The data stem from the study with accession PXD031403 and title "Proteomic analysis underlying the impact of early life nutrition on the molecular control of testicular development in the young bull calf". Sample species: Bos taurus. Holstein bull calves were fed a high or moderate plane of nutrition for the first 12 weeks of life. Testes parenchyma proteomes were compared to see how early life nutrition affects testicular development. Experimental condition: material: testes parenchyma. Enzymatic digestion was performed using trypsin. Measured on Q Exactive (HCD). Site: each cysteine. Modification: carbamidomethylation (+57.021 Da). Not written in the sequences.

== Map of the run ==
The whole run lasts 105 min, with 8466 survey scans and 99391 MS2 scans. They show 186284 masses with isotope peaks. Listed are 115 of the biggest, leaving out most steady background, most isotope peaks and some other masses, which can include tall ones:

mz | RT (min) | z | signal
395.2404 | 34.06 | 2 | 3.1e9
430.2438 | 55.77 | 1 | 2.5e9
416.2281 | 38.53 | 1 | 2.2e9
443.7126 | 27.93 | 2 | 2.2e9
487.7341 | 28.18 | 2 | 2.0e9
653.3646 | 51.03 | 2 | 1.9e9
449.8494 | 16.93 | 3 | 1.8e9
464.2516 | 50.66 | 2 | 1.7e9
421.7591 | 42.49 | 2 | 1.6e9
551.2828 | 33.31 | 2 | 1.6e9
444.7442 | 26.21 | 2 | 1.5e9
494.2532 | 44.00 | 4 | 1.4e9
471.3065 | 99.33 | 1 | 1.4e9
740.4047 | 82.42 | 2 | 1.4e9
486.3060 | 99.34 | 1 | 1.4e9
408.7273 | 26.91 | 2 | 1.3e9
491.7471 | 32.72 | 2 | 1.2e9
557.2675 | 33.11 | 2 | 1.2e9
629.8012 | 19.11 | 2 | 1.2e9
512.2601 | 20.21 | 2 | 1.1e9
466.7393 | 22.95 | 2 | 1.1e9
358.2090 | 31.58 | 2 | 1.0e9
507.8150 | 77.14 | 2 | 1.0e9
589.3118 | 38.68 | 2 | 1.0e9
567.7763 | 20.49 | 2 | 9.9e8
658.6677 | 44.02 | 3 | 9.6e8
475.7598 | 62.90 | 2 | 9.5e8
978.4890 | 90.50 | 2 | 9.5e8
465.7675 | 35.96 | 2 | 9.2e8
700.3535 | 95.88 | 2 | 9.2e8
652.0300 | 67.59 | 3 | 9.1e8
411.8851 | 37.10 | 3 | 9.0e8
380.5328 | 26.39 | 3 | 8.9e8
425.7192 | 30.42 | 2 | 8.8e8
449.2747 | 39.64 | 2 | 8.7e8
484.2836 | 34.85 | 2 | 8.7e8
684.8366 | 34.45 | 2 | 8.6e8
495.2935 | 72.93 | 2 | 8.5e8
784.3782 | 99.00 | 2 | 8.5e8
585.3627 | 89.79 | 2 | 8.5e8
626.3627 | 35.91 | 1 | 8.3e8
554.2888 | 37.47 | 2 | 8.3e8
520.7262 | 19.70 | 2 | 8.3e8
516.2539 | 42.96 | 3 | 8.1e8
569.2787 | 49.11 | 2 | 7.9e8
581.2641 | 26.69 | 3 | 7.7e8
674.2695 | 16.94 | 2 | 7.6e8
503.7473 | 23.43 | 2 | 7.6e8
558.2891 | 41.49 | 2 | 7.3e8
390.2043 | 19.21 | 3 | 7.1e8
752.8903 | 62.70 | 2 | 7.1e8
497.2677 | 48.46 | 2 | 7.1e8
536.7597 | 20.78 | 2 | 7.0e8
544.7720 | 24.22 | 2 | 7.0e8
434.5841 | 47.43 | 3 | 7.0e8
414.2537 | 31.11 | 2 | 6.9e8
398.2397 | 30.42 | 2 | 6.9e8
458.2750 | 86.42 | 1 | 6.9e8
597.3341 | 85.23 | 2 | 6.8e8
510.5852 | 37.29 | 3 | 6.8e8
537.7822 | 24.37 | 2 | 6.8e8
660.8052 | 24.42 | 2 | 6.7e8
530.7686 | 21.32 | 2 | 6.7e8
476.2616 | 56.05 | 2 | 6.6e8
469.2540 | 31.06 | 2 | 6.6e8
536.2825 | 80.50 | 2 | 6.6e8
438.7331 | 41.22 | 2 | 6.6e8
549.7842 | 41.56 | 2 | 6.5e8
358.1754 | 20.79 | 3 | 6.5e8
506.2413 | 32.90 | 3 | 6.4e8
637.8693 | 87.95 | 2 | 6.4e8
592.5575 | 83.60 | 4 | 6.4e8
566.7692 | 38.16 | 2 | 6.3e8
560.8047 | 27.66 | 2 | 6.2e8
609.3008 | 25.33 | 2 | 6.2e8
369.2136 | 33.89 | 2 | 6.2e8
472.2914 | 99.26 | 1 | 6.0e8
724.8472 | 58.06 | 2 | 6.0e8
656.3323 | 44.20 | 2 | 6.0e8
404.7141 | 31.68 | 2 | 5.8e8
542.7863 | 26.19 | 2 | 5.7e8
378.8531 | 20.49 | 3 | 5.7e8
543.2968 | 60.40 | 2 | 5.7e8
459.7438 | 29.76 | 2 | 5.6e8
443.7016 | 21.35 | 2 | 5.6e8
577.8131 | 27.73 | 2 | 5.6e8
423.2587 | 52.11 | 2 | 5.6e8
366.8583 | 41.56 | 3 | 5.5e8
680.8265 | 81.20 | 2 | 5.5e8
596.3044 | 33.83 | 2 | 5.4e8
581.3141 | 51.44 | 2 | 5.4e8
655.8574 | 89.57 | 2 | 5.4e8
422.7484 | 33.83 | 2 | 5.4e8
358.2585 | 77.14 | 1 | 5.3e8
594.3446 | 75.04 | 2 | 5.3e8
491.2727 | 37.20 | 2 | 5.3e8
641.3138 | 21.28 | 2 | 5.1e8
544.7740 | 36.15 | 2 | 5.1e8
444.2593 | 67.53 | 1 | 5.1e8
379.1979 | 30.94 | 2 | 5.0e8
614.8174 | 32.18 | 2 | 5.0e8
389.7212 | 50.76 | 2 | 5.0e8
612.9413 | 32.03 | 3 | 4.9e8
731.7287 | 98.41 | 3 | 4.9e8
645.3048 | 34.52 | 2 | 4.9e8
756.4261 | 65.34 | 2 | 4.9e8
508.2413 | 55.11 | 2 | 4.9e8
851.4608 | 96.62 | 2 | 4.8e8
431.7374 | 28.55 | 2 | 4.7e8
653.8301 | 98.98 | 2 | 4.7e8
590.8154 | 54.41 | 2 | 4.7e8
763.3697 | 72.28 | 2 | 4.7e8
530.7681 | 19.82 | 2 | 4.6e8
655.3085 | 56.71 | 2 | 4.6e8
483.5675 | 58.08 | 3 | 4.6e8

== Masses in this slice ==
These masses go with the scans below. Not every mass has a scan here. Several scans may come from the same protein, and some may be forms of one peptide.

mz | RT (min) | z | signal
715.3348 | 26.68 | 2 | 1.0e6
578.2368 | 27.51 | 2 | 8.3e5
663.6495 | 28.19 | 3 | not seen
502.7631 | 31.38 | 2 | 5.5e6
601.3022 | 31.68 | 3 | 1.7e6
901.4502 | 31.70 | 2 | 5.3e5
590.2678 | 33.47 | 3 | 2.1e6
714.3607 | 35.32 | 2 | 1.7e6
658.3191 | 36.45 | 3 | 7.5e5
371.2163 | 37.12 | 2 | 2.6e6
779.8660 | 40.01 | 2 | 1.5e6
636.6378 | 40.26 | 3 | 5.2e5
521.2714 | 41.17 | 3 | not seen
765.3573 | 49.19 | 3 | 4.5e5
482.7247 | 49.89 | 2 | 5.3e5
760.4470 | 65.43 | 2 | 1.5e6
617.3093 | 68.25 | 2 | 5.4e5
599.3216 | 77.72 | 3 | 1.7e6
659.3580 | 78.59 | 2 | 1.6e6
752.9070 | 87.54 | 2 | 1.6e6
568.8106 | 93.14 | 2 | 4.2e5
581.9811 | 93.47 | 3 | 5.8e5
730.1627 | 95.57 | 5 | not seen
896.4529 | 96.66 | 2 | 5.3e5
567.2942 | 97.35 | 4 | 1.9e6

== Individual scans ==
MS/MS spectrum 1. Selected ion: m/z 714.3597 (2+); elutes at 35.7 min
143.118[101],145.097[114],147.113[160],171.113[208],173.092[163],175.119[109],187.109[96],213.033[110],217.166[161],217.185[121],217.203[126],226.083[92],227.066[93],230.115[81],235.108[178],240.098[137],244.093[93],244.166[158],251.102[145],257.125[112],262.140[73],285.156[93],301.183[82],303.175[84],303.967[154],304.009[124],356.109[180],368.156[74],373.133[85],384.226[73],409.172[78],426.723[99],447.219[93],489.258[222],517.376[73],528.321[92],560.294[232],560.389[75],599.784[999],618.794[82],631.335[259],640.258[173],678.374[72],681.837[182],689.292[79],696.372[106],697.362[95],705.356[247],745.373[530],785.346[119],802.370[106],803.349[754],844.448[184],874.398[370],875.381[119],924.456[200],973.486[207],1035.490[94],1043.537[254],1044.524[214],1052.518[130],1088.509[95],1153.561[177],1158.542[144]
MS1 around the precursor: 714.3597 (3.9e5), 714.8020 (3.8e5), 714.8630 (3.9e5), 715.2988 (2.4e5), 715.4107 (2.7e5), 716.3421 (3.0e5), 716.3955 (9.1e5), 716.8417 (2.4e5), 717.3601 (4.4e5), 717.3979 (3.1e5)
Proposed peptide: AVVNGLAPGSN(+0.98)GQDK
Assignment confidence: fairly high, 90%
Ion assignments: 143.118 a2, 147.113 y1, 171.113 b2, 262.140 y2, 285.156 int(NGL), 384.226 b4, 447.219 y4, 705.356 prec-H2O 2+, 785.346 y8-H2O, 803.349 y8, 874.398 y9, 1158.542 y12

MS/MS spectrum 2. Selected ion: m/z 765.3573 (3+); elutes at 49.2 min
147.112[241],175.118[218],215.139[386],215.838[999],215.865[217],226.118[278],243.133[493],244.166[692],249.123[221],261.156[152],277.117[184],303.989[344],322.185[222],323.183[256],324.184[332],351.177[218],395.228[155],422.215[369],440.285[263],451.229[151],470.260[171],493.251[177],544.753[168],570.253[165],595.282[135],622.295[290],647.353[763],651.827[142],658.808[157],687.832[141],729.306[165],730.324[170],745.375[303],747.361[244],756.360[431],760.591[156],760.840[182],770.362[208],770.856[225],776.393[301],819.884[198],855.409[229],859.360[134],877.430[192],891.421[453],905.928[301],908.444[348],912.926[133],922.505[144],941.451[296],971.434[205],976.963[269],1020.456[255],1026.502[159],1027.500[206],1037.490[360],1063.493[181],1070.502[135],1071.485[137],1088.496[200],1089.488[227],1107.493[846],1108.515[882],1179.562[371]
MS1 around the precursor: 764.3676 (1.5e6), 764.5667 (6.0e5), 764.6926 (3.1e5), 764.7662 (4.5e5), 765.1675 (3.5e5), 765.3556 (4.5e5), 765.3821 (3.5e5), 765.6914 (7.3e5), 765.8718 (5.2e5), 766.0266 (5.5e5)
Proposed peptide: FENKPQSQEVSEDEPVEFR
Assignment confidence: high, 99%
Ion assignments: 175.118 y1, 226.118 y3 2+, 249.123 a2, 277.117 b2, 322.185 y2, 451.229 y3, 544.753 b9 2+, 570.253 int(PQSQE), 647.353 y5, 776.393 y6, 891.421 y7, 941.451 b8-H2O, 1020.456 y8, 1088.496 b9, 1089.488 y9-H2O, 1107.493 y9

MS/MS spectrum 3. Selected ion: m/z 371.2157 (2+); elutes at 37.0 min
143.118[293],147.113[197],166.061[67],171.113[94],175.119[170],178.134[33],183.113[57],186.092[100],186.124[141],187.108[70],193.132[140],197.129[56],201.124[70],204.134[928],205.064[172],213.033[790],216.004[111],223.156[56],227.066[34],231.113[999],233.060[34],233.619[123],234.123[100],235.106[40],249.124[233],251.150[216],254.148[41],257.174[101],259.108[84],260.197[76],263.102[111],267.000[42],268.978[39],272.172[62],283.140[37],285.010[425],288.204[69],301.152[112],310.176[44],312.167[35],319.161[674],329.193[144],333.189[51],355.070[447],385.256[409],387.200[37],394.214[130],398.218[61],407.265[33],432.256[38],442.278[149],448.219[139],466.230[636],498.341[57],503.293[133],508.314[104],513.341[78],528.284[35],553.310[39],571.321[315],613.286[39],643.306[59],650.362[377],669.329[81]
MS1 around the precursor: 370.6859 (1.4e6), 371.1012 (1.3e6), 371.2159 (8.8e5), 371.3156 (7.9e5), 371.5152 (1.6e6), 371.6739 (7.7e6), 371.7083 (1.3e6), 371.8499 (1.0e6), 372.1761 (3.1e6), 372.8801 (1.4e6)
Proposed peptide: GIELGPR
Assignment confidence: fairly high, 90%
Ion assignments: 143.118 a2, 171.113 b2, 175.119 y1, 272.172 y2, 312.167 y3-NH3, 329.193 y3, 442.278 y4, 553.310 y5-H2O, 571.321 y5

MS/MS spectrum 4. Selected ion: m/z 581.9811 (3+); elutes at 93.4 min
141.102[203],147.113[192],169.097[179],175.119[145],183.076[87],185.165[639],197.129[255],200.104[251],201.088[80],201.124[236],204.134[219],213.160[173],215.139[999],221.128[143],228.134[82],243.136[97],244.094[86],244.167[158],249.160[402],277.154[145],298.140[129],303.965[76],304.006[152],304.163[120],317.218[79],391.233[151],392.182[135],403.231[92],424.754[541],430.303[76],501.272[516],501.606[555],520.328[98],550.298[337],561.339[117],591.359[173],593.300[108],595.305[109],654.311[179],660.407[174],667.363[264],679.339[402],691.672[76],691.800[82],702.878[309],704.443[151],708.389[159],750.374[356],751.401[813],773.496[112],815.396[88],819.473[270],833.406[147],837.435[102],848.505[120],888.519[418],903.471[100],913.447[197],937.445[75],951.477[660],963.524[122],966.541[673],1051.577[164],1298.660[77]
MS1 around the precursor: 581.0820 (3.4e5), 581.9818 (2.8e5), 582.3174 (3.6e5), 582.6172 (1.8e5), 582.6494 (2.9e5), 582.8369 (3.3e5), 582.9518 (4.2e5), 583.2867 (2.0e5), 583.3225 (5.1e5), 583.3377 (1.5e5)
Proposed peptide: EIPAEQLDFRDLLGK
Assignment confidence: high, 99%
Ion assignments: 147.113 y1, 204.134 y2, 215.139 a2, 243.136 b2, 298.140 int(PAE), 317.218 y3, 424.754 y7 2+, 430.303 y4, 501.272 y13 3+, 501.606 y13 3+ M+1, 654.311 int(PAEQLD), 667.363 y11 2+, 702.878 y12 2+, 751.401 y13 2+, 848.505 y7, 963.524 y8
Further peaks fit a co-eluting peptide: LYDIVAVFPK (2+, m/z 582.84): 244.167 y2, 277.154 b2, 391.233 y3, 392.182 b3, 561.339 y5, 660.407 y6, 773.496 y7, 888.519 y8, 1051.577 y9

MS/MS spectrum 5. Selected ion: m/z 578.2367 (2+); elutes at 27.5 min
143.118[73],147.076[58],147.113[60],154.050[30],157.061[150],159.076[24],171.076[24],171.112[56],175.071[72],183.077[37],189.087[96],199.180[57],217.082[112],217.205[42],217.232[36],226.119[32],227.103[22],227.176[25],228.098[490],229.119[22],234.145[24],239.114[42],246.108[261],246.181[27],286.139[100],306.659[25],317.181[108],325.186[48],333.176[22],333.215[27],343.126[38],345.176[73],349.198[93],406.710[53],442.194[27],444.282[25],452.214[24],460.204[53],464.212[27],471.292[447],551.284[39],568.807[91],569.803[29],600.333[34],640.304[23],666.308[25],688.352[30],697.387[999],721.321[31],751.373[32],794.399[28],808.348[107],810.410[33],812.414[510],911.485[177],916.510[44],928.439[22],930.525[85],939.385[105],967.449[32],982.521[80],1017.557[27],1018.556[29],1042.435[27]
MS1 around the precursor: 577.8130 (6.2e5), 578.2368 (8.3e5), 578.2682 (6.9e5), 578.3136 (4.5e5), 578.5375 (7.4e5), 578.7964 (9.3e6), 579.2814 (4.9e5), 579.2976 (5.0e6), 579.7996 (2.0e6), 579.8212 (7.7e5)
Proposed peptide: SEMSCIDGEK
Assignment confidence: fairly high, 90%
Ion assignments: 147.113 y1, 189.087 a2, 217.082 b2, 333.176 y3, 721.321 y6, 808.348 y7, 939.385 y8

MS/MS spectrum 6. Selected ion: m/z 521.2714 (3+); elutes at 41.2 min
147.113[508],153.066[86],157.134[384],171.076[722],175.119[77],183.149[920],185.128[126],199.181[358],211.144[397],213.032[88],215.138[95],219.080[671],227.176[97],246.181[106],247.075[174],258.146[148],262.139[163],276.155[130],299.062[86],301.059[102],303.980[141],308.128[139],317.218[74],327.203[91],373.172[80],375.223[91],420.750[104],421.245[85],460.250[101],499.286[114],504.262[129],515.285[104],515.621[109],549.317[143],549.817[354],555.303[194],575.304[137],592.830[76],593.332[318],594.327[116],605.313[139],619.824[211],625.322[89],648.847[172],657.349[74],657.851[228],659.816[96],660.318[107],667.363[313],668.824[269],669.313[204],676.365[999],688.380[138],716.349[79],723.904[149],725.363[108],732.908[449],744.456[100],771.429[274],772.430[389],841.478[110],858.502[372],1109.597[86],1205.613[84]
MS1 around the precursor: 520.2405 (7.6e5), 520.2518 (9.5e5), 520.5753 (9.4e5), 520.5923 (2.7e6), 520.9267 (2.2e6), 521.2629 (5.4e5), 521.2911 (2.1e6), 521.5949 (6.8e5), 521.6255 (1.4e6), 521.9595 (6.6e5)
Proposed peptide: none found

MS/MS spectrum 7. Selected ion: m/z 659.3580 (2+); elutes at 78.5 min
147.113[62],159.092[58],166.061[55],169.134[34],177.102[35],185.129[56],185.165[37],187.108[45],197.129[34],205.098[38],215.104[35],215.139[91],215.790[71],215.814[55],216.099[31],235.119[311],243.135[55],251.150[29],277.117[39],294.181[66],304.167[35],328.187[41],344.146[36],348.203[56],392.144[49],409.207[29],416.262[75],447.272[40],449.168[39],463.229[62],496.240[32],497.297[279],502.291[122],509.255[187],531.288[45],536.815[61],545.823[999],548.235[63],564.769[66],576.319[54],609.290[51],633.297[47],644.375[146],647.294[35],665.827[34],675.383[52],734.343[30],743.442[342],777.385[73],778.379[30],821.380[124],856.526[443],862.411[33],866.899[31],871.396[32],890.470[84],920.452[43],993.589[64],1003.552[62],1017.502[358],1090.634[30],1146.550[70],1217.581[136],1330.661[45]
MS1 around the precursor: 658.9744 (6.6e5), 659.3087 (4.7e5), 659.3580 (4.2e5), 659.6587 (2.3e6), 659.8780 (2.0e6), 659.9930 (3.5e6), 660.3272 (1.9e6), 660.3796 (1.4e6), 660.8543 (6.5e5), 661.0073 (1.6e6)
Proposed peptide: VSQLLCLEDIK
Assignment confidence: fairly high, 90%
Ion assignments: 147.113 y1, 187.108 b2, 777.385 y6, 890.470 y7, 1003.552 y8
Further peaks fit a co-eluting peptide: VGFEDVIAEPVSTHSFDK (3+, m/z 659.66): 304.167 b3, 409.207 y3, 496.240 y4, 548.235 b5, 633.297 y5, 821.380 y7, 920.452 y8, 1017.502 y9, 1146.550 y10, 1217.581 y11, 1330.661 y12

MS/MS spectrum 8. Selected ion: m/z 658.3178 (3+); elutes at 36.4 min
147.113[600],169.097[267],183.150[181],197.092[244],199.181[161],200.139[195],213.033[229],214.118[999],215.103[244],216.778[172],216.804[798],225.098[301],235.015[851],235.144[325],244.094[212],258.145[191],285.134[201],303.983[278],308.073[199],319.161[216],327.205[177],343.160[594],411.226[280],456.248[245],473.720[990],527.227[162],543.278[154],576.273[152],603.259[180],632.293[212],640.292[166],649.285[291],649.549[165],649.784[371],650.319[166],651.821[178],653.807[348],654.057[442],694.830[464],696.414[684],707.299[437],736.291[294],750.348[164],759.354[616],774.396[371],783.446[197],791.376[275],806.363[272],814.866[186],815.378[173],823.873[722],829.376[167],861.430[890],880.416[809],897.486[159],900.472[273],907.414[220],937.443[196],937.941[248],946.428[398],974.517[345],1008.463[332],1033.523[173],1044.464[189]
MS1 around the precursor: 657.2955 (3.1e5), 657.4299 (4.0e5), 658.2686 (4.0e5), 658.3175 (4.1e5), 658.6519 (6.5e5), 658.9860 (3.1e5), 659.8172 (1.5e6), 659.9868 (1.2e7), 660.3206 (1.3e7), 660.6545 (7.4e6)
Proposed peptide: VNLEESSGMENSPAGARPK
Assignment confidence: high, 99%
Ion assignments: 147.113 y1, 197.092 b2-NH3, 214.118 b2, 327.205 b3, 456.248 b4, 694.830 y14 2+, 696.414 y7, 750.348 y15-H2O 2+, 759.354 b7, 783.446 y8, 814.866 y16-H2O 2+, 823.873 y16 2+, 880.416 y17 2+, 897.486 y9, 937.443 y18 2+, 937.941 y18 2+ M+1
Further peaks fit a co-eluting peptide: CM(+15.99)TTVSWDGDK (2+, m/z 658.27): 308.073 b2, 319.161 y3, 707.299 y6, 806.363 y7, 907.414 y8, 1008.463 y9

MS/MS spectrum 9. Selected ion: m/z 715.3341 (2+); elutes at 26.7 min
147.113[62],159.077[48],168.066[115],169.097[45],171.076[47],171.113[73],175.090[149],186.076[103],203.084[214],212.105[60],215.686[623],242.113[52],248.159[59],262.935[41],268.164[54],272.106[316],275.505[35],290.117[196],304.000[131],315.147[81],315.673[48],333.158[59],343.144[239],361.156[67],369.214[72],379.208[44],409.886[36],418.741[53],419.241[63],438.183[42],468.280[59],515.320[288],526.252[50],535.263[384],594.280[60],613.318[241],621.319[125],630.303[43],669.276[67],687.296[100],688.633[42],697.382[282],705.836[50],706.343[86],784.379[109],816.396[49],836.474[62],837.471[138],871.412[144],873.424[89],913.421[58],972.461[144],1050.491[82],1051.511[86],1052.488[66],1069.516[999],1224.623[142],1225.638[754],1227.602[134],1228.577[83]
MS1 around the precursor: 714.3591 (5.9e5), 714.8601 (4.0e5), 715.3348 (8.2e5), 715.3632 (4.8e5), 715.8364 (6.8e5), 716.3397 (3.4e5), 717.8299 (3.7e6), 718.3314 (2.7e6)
Proposed peptide: MASAPTSYGNTTTK
Assignment confidence: high, 99%
Ion assignments: 147.113 y1, 159.077 int(AS), 169.097 int(AP), 175.090 a2, 203.084 b2, 248.159 y2, 272.106 b3-H2O, 290.117 b3, 333.158 a4, 343.144 b4-H2O, 361.156 b4, 526.252 y10-H2O 2+, 535.263 y10 2+, 621.319 y6, 784.379 y7, 871.412 y8, 972.461 y9, 1051.511 y10-H2O, 1052.488 y10-NH3, 1069.516 y10, 1227.602 y12

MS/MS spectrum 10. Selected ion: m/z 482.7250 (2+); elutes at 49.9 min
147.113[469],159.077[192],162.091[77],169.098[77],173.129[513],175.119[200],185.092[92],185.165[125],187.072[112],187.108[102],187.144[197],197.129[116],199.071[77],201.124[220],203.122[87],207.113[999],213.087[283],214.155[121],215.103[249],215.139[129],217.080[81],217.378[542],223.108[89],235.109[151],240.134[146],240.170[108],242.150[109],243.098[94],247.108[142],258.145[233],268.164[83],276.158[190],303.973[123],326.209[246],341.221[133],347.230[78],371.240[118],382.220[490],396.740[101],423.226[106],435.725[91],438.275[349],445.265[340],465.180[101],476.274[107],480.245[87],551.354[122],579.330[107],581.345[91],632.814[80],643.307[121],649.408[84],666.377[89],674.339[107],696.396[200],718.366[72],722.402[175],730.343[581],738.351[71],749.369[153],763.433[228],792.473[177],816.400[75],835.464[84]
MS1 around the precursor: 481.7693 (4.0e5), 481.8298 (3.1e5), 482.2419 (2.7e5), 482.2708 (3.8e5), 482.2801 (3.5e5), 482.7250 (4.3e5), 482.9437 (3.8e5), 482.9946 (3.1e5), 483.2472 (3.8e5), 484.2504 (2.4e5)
Proposed peptide: SFSYGFEK
Assignment confidence: fairly high, 95%
Also possible: YAGYSFEK, very low, 5%
Ion assignments (first sequence): 147.113 y1, 207.113 a2, 235.109 b2, 258.145 y2-H2O, 276.158 y2, 423.226 y3, 480.245 y4, 643.307 y5, 730.343 y6

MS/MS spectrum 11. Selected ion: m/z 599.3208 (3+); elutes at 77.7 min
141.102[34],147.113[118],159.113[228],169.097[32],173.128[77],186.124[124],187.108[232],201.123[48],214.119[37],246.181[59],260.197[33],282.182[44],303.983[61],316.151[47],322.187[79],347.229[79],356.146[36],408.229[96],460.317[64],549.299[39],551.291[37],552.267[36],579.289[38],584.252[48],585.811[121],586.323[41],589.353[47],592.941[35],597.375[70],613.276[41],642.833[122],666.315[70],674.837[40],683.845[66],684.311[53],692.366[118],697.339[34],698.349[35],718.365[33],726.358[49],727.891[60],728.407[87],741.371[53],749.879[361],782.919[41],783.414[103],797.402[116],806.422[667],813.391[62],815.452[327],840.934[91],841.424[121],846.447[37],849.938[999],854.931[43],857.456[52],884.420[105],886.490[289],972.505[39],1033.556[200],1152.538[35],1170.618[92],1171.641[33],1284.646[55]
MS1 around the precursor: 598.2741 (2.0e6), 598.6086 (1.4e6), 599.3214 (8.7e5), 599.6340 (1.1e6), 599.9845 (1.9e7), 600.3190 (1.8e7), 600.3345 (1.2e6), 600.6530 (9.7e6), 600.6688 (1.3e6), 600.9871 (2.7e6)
Proposed peptide: NVQPWHAGQYEILLK
Assignment confidence: fairly high, 90%
Ion assignments: 147.113 y1, 186.124 a2, 214.119 b2, 260.197 y2, 586.323 y10 2+, 727.891 y12 2+, 782.919 y13-H2O 2+, 783.414 y13-NH3 2+, 1171.641 y10
Further peaks fit a co-eluting peptide: VSLDVNHFAPEELTVK (3+, m/z 599.98): 187.108 b2, 246.181 y2, 347.229 y3, 589.353 y5, 815.452 y7, 886.490 y8, 1033.556 y9, 1170.618 y10

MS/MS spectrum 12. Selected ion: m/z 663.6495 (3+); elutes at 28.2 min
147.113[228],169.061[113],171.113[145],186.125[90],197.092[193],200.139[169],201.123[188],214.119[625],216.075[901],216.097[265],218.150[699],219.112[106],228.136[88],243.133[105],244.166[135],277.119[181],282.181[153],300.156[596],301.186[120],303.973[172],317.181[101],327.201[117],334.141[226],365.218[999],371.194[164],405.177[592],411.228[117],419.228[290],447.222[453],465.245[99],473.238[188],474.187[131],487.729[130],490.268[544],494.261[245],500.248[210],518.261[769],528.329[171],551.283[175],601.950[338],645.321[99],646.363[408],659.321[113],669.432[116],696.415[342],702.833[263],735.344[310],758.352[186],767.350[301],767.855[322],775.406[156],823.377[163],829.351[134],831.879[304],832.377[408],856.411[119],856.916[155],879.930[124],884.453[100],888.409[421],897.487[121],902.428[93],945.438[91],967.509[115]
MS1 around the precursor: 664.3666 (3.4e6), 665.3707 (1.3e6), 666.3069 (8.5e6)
Against scan 8, this peptide measures about 16.00 Da heavier. Shared peaks include that scan's b2, b3, y1, y7 and y9. Moved by the same mass, divided by the ion's charge: scan 8's y14 2+ to 702.833, y16 2+ to 831.879, y17 2+ to 888.409, y18 2+ to 945.438.
Proposed peptide: VNLEESSGM(+15.99)ENSPAGARPK
Assignment confidence: high, 99%
Ion assignments: 147.113 y1, 186.125 a2, 197.092 b2-NH3, 214.119 b2, 244.166 y2, 327.201 b3, 528.329 y5, 659.321 y13 2+, 696.415 y7, 702.833 y14 2+, 758.352 y15-H2O 2+, 767.350 y15 2+, 767.855 y15 2+ M+1, 831.879 y16 2+, 832.377 y16 2+ M+1, 856.411 y17-CH4SO 2+, 856.916 y17-CH4SO 2+ M+1, 888.409 y17 2+, 897.487 y9, 945.438 y18 2+

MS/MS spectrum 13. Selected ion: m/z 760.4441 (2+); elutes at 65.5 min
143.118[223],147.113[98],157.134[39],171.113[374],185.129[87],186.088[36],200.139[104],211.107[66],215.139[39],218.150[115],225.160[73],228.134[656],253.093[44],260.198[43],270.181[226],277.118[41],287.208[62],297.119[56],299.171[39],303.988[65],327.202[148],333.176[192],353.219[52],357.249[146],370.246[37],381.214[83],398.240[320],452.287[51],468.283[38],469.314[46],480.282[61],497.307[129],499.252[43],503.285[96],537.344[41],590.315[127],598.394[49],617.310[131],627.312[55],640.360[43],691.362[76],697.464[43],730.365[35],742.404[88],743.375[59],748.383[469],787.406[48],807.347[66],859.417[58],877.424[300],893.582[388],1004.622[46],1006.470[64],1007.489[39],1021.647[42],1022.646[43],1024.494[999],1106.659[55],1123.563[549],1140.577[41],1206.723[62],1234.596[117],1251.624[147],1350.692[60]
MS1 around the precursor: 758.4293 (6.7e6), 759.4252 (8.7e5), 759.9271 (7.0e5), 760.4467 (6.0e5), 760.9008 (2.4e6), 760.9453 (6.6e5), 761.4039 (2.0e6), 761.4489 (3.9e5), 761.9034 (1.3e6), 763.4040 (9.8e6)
Proposed peptide: LAEGQQPVVLQPLK
Assignment confidence: fairly high, 90%
Ion assignments: 147.113 y1, 157.134 a2, 185.129 b2, 260.198 y2, 357.249 y3, 468.283 y4-NH3, 499.252 b5, 598.394 y5, 627.312 b6, 697.464 y6, 893.582 y8, 1004.622 y9-NH3, 1021.647 y9, 1022.646 y9 M+1, 1206.723 y11
Further peaks fit a co-eluting peptide: AVVQVFEGTSGIDAK (2+, m/z 760.90): 171.113 b2, 218.150 y2, 270.181 b3, 333.176 y3, 398.240 b4, 497.307 b5, 503.285 y5, 590.315 y6, 691.362 y7, 748.383 y8, 877.424 y9, 1024.494 y10, 1123.563 y11, 1251.624 y12, 1350.692 y13

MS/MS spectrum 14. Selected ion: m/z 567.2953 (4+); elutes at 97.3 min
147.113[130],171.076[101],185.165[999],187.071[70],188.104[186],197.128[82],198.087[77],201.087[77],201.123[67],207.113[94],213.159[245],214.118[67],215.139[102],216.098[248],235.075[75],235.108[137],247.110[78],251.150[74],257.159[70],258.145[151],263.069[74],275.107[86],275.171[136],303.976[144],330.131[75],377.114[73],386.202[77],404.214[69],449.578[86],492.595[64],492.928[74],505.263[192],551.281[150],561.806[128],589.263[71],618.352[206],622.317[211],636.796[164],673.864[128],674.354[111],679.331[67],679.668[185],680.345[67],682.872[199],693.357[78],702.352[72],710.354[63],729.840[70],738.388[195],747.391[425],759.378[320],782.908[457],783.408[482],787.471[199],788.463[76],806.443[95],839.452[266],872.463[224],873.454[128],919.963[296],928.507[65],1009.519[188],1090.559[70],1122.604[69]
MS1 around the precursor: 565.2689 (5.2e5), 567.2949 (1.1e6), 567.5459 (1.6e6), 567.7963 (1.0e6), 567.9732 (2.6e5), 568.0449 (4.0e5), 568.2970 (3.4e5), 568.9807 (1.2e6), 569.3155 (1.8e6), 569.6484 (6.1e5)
Proposed peptide: LVN(+0.98)TCLAEELLHIHAFEQK
Assignment confidence: fairly high, 95%
Ion assignments: 147.113 y1, 185.165 a2, 201.087 int(AE), 213.159 b2, 251.150 int(LH), 257.159 y2-H2O, 258.145 y2-NH3, 275.171 y2, 330.131 int(AEE), 377.114 int(N(+0.98)TC), 386.202 y3-H2O, 404.214 y3, 505.263 y8 2+, 551.281 y4, 561.806 y9 2+, 589.263 b5, 618.352 y10 2+, 622.317 y5, 673.864 y11-H2O 2+, 674.354 y11-NH3 2+, 682.872 y11 2+, 702.352 b6, 738.388 y12-H2O 2+, 747.391 y12 2+, 759.378 y6, 782.908 y13 2+, 783.408 y13 2+ M+1, 839.452 y14 2+, 872.463 y7, 1009.519 y8, 1122.604 y9

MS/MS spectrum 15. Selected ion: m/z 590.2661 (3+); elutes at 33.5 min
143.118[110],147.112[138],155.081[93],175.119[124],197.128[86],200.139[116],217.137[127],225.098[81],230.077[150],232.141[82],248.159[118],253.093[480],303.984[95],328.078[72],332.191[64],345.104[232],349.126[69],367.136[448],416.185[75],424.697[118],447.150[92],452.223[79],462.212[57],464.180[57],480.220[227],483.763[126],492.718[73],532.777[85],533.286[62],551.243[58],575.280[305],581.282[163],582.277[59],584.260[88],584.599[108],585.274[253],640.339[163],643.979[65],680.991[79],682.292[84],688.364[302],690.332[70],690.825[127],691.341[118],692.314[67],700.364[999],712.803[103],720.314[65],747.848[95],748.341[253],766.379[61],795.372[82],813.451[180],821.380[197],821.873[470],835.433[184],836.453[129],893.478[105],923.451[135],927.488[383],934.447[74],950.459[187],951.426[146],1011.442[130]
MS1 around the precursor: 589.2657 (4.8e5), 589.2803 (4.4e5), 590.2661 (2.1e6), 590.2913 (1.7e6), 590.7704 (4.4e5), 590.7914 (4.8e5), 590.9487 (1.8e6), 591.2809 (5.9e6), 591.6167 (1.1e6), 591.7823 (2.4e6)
Proposed peptide: QIDQNWYEGEHHGR
Assignment confidence: fairly high, 90%
Ion assignments: 175.119 y1, 232.141 y2, 492.718 y8 2+, 584.260 prec-H2O 3+, 584.599 prec-NH3 3+, 692.314 y6
Further peaks fit a co-eluting peptide: DHNIPGELER (2+, m/z 590.29): 253.093 b2, 367.136 b3, 480.220 b4, 700.364 y6, 813.451 y7, 927.488 y8

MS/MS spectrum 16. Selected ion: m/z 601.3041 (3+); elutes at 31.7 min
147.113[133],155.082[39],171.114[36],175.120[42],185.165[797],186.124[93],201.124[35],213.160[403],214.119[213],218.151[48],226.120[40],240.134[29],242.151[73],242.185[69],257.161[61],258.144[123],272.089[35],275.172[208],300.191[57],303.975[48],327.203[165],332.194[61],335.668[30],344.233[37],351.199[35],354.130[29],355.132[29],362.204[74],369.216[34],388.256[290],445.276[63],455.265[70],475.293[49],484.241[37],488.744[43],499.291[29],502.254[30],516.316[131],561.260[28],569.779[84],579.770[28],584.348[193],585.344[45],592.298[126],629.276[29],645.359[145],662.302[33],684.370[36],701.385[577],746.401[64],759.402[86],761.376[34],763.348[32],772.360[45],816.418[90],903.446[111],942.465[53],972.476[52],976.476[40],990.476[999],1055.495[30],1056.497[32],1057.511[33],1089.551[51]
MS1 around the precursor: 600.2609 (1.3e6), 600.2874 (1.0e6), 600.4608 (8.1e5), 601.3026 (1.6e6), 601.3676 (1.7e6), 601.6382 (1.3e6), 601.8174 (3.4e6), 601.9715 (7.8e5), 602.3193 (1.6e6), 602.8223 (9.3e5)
Proposed peptide: KLPTEN(+0.98)GSNNTEALNAK
Assignment confidence: fairly high, 85%
Also possible: KLPTENGSN(+0.98)NTEALNAK, very low, 5%
Ion assignments (first sequence): 147.113 y1, 201.124 y2-NH3, 218.151 y2, 242.185 b2, 332.194 y3, 445.276 y4, 499.291 y5-NH3, 516.316 y5, 645.359 y6, 746.401 y7, 772.360 y15-NH3 2+, 942.465 b9, 1056.497 b10

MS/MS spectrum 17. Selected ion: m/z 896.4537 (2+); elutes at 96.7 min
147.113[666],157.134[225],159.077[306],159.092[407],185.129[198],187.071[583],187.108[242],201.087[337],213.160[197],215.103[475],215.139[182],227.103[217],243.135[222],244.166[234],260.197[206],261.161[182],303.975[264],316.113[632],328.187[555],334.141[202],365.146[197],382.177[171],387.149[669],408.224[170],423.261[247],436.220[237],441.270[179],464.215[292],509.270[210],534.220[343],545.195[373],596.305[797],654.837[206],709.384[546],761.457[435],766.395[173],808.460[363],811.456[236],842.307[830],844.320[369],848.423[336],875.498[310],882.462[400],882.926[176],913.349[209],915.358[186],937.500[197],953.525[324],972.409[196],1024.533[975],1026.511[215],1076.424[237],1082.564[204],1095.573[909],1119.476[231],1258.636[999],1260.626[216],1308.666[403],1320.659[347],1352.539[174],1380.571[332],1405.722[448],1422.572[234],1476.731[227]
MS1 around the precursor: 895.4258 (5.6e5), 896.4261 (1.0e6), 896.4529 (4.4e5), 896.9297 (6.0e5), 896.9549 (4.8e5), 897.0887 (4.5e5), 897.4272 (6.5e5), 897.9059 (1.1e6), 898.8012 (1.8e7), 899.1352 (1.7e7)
Proposed peptide: ALTDAGCN(+0.98)LNPLQYIK
Assignment confidence: medium, 80%
Ion assignments: 147.113 y1, 157.134 a2, 185.129 b2, 260.197 y2, 423.261 y3, 761.457 y6, 875.498 y7, 1320.659 y11

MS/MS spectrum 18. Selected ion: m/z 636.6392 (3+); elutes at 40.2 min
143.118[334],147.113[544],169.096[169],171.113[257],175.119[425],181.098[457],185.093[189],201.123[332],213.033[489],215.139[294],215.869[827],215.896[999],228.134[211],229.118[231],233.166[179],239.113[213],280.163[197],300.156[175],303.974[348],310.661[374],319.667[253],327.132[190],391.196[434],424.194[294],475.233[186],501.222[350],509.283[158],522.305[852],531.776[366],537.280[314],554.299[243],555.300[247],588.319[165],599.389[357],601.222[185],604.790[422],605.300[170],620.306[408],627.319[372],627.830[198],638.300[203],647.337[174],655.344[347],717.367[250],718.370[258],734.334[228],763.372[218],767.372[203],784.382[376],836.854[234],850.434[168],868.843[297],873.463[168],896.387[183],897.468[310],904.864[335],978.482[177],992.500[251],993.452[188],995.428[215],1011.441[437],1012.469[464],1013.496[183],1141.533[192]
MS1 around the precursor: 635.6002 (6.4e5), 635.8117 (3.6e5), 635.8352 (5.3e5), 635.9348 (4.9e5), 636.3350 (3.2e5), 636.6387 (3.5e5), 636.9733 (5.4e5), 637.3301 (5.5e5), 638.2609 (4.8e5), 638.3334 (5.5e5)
Proposed peptide: HTGQITEEDLEEEHIK
Assignment confidence: high, 99%
Ion assignments: 147.113 y1, 239.113 b2, 310.661 b6-H2O 2+, 319.667 b6 2+, 424.194 b4, 501.222 int(LEEE), 509.283 a5, 537.280 b5, 620.306 b6-H2O, 655.344 y5, 734.334 y12-NH3 2+, 767.372 b7, 784.382 y6, 897.468 y7, 1011.441 b9, 1141.533 y9

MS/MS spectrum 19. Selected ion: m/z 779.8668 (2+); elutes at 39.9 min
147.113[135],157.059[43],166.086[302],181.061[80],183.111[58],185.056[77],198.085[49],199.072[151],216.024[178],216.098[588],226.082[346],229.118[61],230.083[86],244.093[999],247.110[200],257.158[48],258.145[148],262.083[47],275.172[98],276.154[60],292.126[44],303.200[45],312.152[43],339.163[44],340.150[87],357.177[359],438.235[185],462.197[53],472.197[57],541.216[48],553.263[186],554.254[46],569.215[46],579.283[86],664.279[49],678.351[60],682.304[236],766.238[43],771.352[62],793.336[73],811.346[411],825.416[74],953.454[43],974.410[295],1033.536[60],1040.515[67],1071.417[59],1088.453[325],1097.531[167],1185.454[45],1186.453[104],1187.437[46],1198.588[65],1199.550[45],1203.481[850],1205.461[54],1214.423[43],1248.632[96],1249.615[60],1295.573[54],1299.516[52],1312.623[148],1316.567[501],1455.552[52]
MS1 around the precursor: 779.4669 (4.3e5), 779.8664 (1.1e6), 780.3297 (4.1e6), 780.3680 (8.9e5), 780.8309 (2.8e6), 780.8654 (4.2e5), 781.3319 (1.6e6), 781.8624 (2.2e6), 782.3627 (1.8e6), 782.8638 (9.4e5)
Proposed peptide: VM(+15.99)NTGSQFVM(+15.99)EGVK
Assignment confidence: fairly high, 90%
Ion assignments: 147.113 y1, 183.111 b2-CH4SO, 247.110 b2, 303.200 y3, 462.197 b4, 579.283 y5, 678.351 y6, 771.352 prec-NH3 2+, 825.416 y7, 1033.536 y10-CH4SO, 1040.515 y9, 1097.531 y10, 1198.588 y11, 1295.573 y12-NH3, 1312.623 y12
Further peaks fit a co-eluting peptide: NEIDNYEEDYQK (2+, m/z 780.33): 244.093 b2, 275.172 y2, 357.177 b3, 438.235 y3, 553.263 y4, 682.304 y5, 811.346 y6, 974.410 y7, 1088.453 y8, 1203.481 y9, 1316.567 y10

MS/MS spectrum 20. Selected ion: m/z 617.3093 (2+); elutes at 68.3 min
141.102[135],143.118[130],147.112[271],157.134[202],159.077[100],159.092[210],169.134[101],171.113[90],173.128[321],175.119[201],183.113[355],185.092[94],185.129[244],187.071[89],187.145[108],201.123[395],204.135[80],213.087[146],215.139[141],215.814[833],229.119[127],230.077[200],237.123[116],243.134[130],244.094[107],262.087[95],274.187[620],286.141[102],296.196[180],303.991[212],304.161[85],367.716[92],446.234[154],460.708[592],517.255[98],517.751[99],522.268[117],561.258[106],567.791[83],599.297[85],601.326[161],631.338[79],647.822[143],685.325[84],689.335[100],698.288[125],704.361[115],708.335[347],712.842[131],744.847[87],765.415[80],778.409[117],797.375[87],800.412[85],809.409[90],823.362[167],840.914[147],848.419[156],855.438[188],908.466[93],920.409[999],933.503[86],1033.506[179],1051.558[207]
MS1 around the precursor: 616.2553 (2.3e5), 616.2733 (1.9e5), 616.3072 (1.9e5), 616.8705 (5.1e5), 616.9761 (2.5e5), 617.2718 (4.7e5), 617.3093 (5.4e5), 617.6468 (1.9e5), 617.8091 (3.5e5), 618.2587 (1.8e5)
Proposed peptide: VTLPDFN(+0.98)GDVR
Assignment confidence: high, 99%
Ion assignments: 173.128 a2, 175.119 y1, 183.113 b2-H2O, 185.092 int(PD-CO), 187.145 int(TL-CO), 201.123 b2, 213.087 int(PD), 215.139 int(TL), 274.187 y2, 296.196 b3-H2O, 446.234 y4, 460.708 y8 2+, 517.255 y9 2+, 561.258 y5, 708.335 y6, 823.362 y7, 920.409 y8, 1033.506 y9

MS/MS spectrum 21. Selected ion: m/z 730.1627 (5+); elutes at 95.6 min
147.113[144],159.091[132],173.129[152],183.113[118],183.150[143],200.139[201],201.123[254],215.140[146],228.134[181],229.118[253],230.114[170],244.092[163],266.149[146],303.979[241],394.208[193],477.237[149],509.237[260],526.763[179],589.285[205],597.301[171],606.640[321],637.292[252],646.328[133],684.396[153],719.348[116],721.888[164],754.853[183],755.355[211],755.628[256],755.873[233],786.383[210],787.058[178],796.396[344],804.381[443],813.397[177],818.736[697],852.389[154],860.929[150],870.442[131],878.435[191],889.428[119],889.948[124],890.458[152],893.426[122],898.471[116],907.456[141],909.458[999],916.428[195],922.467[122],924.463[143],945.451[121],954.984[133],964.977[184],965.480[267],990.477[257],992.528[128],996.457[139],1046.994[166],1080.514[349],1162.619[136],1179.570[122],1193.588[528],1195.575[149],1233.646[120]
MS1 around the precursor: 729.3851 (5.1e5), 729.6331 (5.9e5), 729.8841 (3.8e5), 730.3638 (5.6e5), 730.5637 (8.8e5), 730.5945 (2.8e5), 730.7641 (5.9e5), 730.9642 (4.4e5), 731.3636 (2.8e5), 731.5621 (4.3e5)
Proposed peptide: LN(+0.98)GSEVGHWVLPPAQDQPLVEANHLLHESDTDK
Assignment confidence: medium, 80%
Ion assignments: 147.113 y1, 159.091 immonium W, 201.123 a2, 229.118 b2, 244.092 int(QD), 266.149 int(PPA), 394.208 int(PPAQ), 509.237 int(PPAQD), 597.301 b11 2+, 606.640 y16 3+, 637.292 int(PPAQDQ), 754.853 y13 2+, 755.355 y13 2+ M+1, 786.383 y21 3+, 804.381 y14 2+, 818.736 y22 3+, 860.929 y15 2+, 909.458 y16 2+, 964.977 y17-NH3 2+, 965.480 y17-NH3 2+ M+1, 1080.514 b10, 1193.588 b11

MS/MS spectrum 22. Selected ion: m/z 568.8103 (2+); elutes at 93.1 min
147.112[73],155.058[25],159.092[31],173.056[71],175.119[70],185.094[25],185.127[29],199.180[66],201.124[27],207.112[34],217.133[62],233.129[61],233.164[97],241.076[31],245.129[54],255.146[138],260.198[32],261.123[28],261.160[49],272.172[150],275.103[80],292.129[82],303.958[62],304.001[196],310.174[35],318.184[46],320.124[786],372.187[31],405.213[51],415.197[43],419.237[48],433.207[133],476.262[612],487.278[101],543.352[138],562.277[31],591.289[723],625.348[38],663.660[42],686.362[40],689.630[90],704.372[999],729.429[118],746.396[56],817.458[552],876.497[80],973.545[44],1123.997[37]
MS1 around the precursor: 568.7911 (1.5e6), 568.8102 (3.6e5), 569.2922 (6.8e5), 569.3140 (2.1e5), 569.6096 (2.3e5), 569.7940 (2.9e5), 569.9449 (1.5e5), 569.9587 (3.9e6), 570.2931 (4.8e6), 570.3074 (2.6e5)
Proposed peptide: YPFWPSVIK
Assignment confidence: fairly high, 90%
Ion assignments: 147.112 y1, 159.092 immonium W, 233.129 a2, 260.198 y2, 261.123 b2, 487.278 y8 2+, 543.352 y5, 729.429 y6, 876.497 y7, 973.545 y8

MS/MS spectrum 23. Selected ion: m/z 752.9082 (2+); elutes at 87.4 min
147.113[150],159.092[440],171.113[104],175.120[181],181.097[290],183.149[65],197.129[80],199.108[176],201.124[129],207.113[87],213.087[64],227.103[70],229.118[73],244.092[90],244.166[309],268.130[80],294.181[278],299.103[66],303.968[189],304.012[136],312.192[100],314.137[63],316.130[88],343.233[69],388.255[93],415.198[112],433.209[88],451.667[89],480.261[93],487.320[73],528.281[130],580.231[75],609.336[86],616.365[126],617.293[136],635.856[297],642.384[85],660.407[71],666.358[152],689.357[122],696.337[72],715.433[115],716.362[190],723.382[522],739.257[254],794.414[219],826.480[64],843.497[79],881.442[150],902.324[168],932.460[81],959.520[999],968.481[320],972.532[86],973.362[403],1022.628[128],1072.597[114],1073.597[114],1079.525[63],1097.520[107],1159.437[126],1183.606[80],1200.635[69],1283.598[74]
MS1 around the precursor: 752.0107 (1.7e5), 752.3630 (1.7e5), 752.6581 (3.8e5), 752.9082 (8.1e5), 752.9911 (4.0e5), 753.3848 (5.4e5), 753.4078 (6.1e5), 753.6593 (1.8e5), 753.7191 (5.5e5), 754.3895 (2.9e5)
Proposed peptide: FSPTLPSDGFIVPK
Assignment confidence: high, 99%
Ion assignments: 147.113 y1, 207.113 a2, 244.166 y2, 294.181 int(PTL-H2O), 312.192 int(PTL), 343.233 y3, 415.198 b4-H2O, 433.209 b4, 480.261 y9 2+, 528.281 b5-H2O, 617.293 int(PSDGFI), 635.856 y12 2+, 660.407 y6, 959.520 y9, 1072.597 y10, 1073.597 y10 M+1
Further peaks fit a co-eluting peptide: EAALTSEEVGADLEQVEVLQK (3+, m/z 753.39): 388.255 y3, 487.320 y4, 616.365 y5, 715.433 y6, 843.497 y7, 972.532 y8

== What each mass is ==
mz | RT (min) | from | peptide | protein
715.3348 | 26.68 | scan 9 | MASAPTSYGNTTTK | SCFD1
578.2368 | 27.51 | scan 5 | SEMSCIDGEK | SORBS1
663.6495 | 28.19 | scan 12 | VNLEESSGM(+15.99)ENSPAGARPK | SCFD1
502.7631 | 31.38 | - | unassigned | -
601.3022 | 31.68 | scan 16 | KLPTEN(+0.98)GSNNTEALNAK | MYLK
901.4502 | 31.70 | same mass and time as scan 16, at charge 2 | KLPTEN(+0.98)GSNNTEALNAK | MYLK
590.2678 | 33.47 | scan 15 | QIDQNWYEGEHHGR | SORBS1
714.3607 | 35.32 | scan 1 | AVVNGLAPGSN(+0.98)GQDK | SORBS1
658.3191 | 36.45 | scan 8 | VNLEESSGMENSPAGARPK | SCFD1
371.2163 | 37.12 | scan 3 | GIELGPR | Uncharacterized protein MGC140080 (Q1LZH4)
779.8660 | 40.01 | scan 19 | VM(+15.99)NTGSQFVM(+15.99)EGVK | SCFD1
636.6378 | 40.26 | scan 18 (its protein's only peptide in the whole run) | HTGQITEEDLEEEHIK | CCDC82 (rests on one peptide)
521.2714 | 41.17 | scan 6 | unassigned | -
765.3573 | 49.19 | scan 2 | FENKPQSQEVSEDEPVEFR | MYLK
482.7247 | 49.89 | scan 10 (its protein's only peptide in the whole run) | SFSYGFEK | KIAA0408 (A0A3Q1MKL0) (rests on one peptide)
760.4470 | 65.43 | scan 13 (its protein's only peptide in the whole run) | LAEGQQPVVLQPLK | RPP38 (rests on one peptide)
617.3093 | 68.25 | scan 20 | VTLPDFN(+0.98)GDVR | LBP
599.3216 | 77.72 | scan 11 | NVQPWHAGQYEILLK | MYLK
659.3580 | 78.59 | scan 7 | VSQLLCLEDIK | ARL6
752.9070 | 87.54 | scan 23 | FSPTLPSDGFIVPK | PWWP3B
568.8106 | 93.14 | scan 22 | YPFWPSVIK | PWWP3B
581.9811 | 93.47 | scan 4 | EIPAEQLDFRDLLGK | MYLK
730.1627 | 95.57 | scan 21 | LN(+0.98)GSEVGHWVLPPAQDQPLVEANHLLHESDTDK (uncertain) | RCN3, if the peptide is right
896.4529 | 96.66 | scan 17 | ALTDAGCN(+0.98)LNPLQYIK (uncertain) | SCFD1, if the peptide is right
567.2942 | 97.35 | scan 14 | LVN(+0.98)TCLAEELLHIHAFEQK | BOLA2B

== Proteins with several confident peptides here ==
- Scans 1, 5 and 15: 3 peptides of Sorbin and SH3 domain containing 1 (SORBS1, A0A3Q1LRD5). These scans cover residues 12-26, 272-281 and 1105-1118 of its 1613 residues.
- Scans 2, 4, 11 and 16: 4 peptides of Myosin light chain kinase, smooth muscle (MYLK, A0AAA9SPU5). These scans cover residues 432-450, 799-813, 935-949 and 1036-1052 of its 2145 residues.
- Scans 8, 9, 12 and 19: 3 peptides of Sec1 family domain-containing protein 1 (SCFD1, A0AAA9RXC4). These scans cover residues 291-309, 501-514 and 522-535 of its 697 residues. Scan 17 may belong here too.
- Scans 22 and 23: 2 peptides of PWWP domain containing 3B (PWWP3B, E1BJ16). These scans cover residues 237-250 and 401-409 of its 694 residues.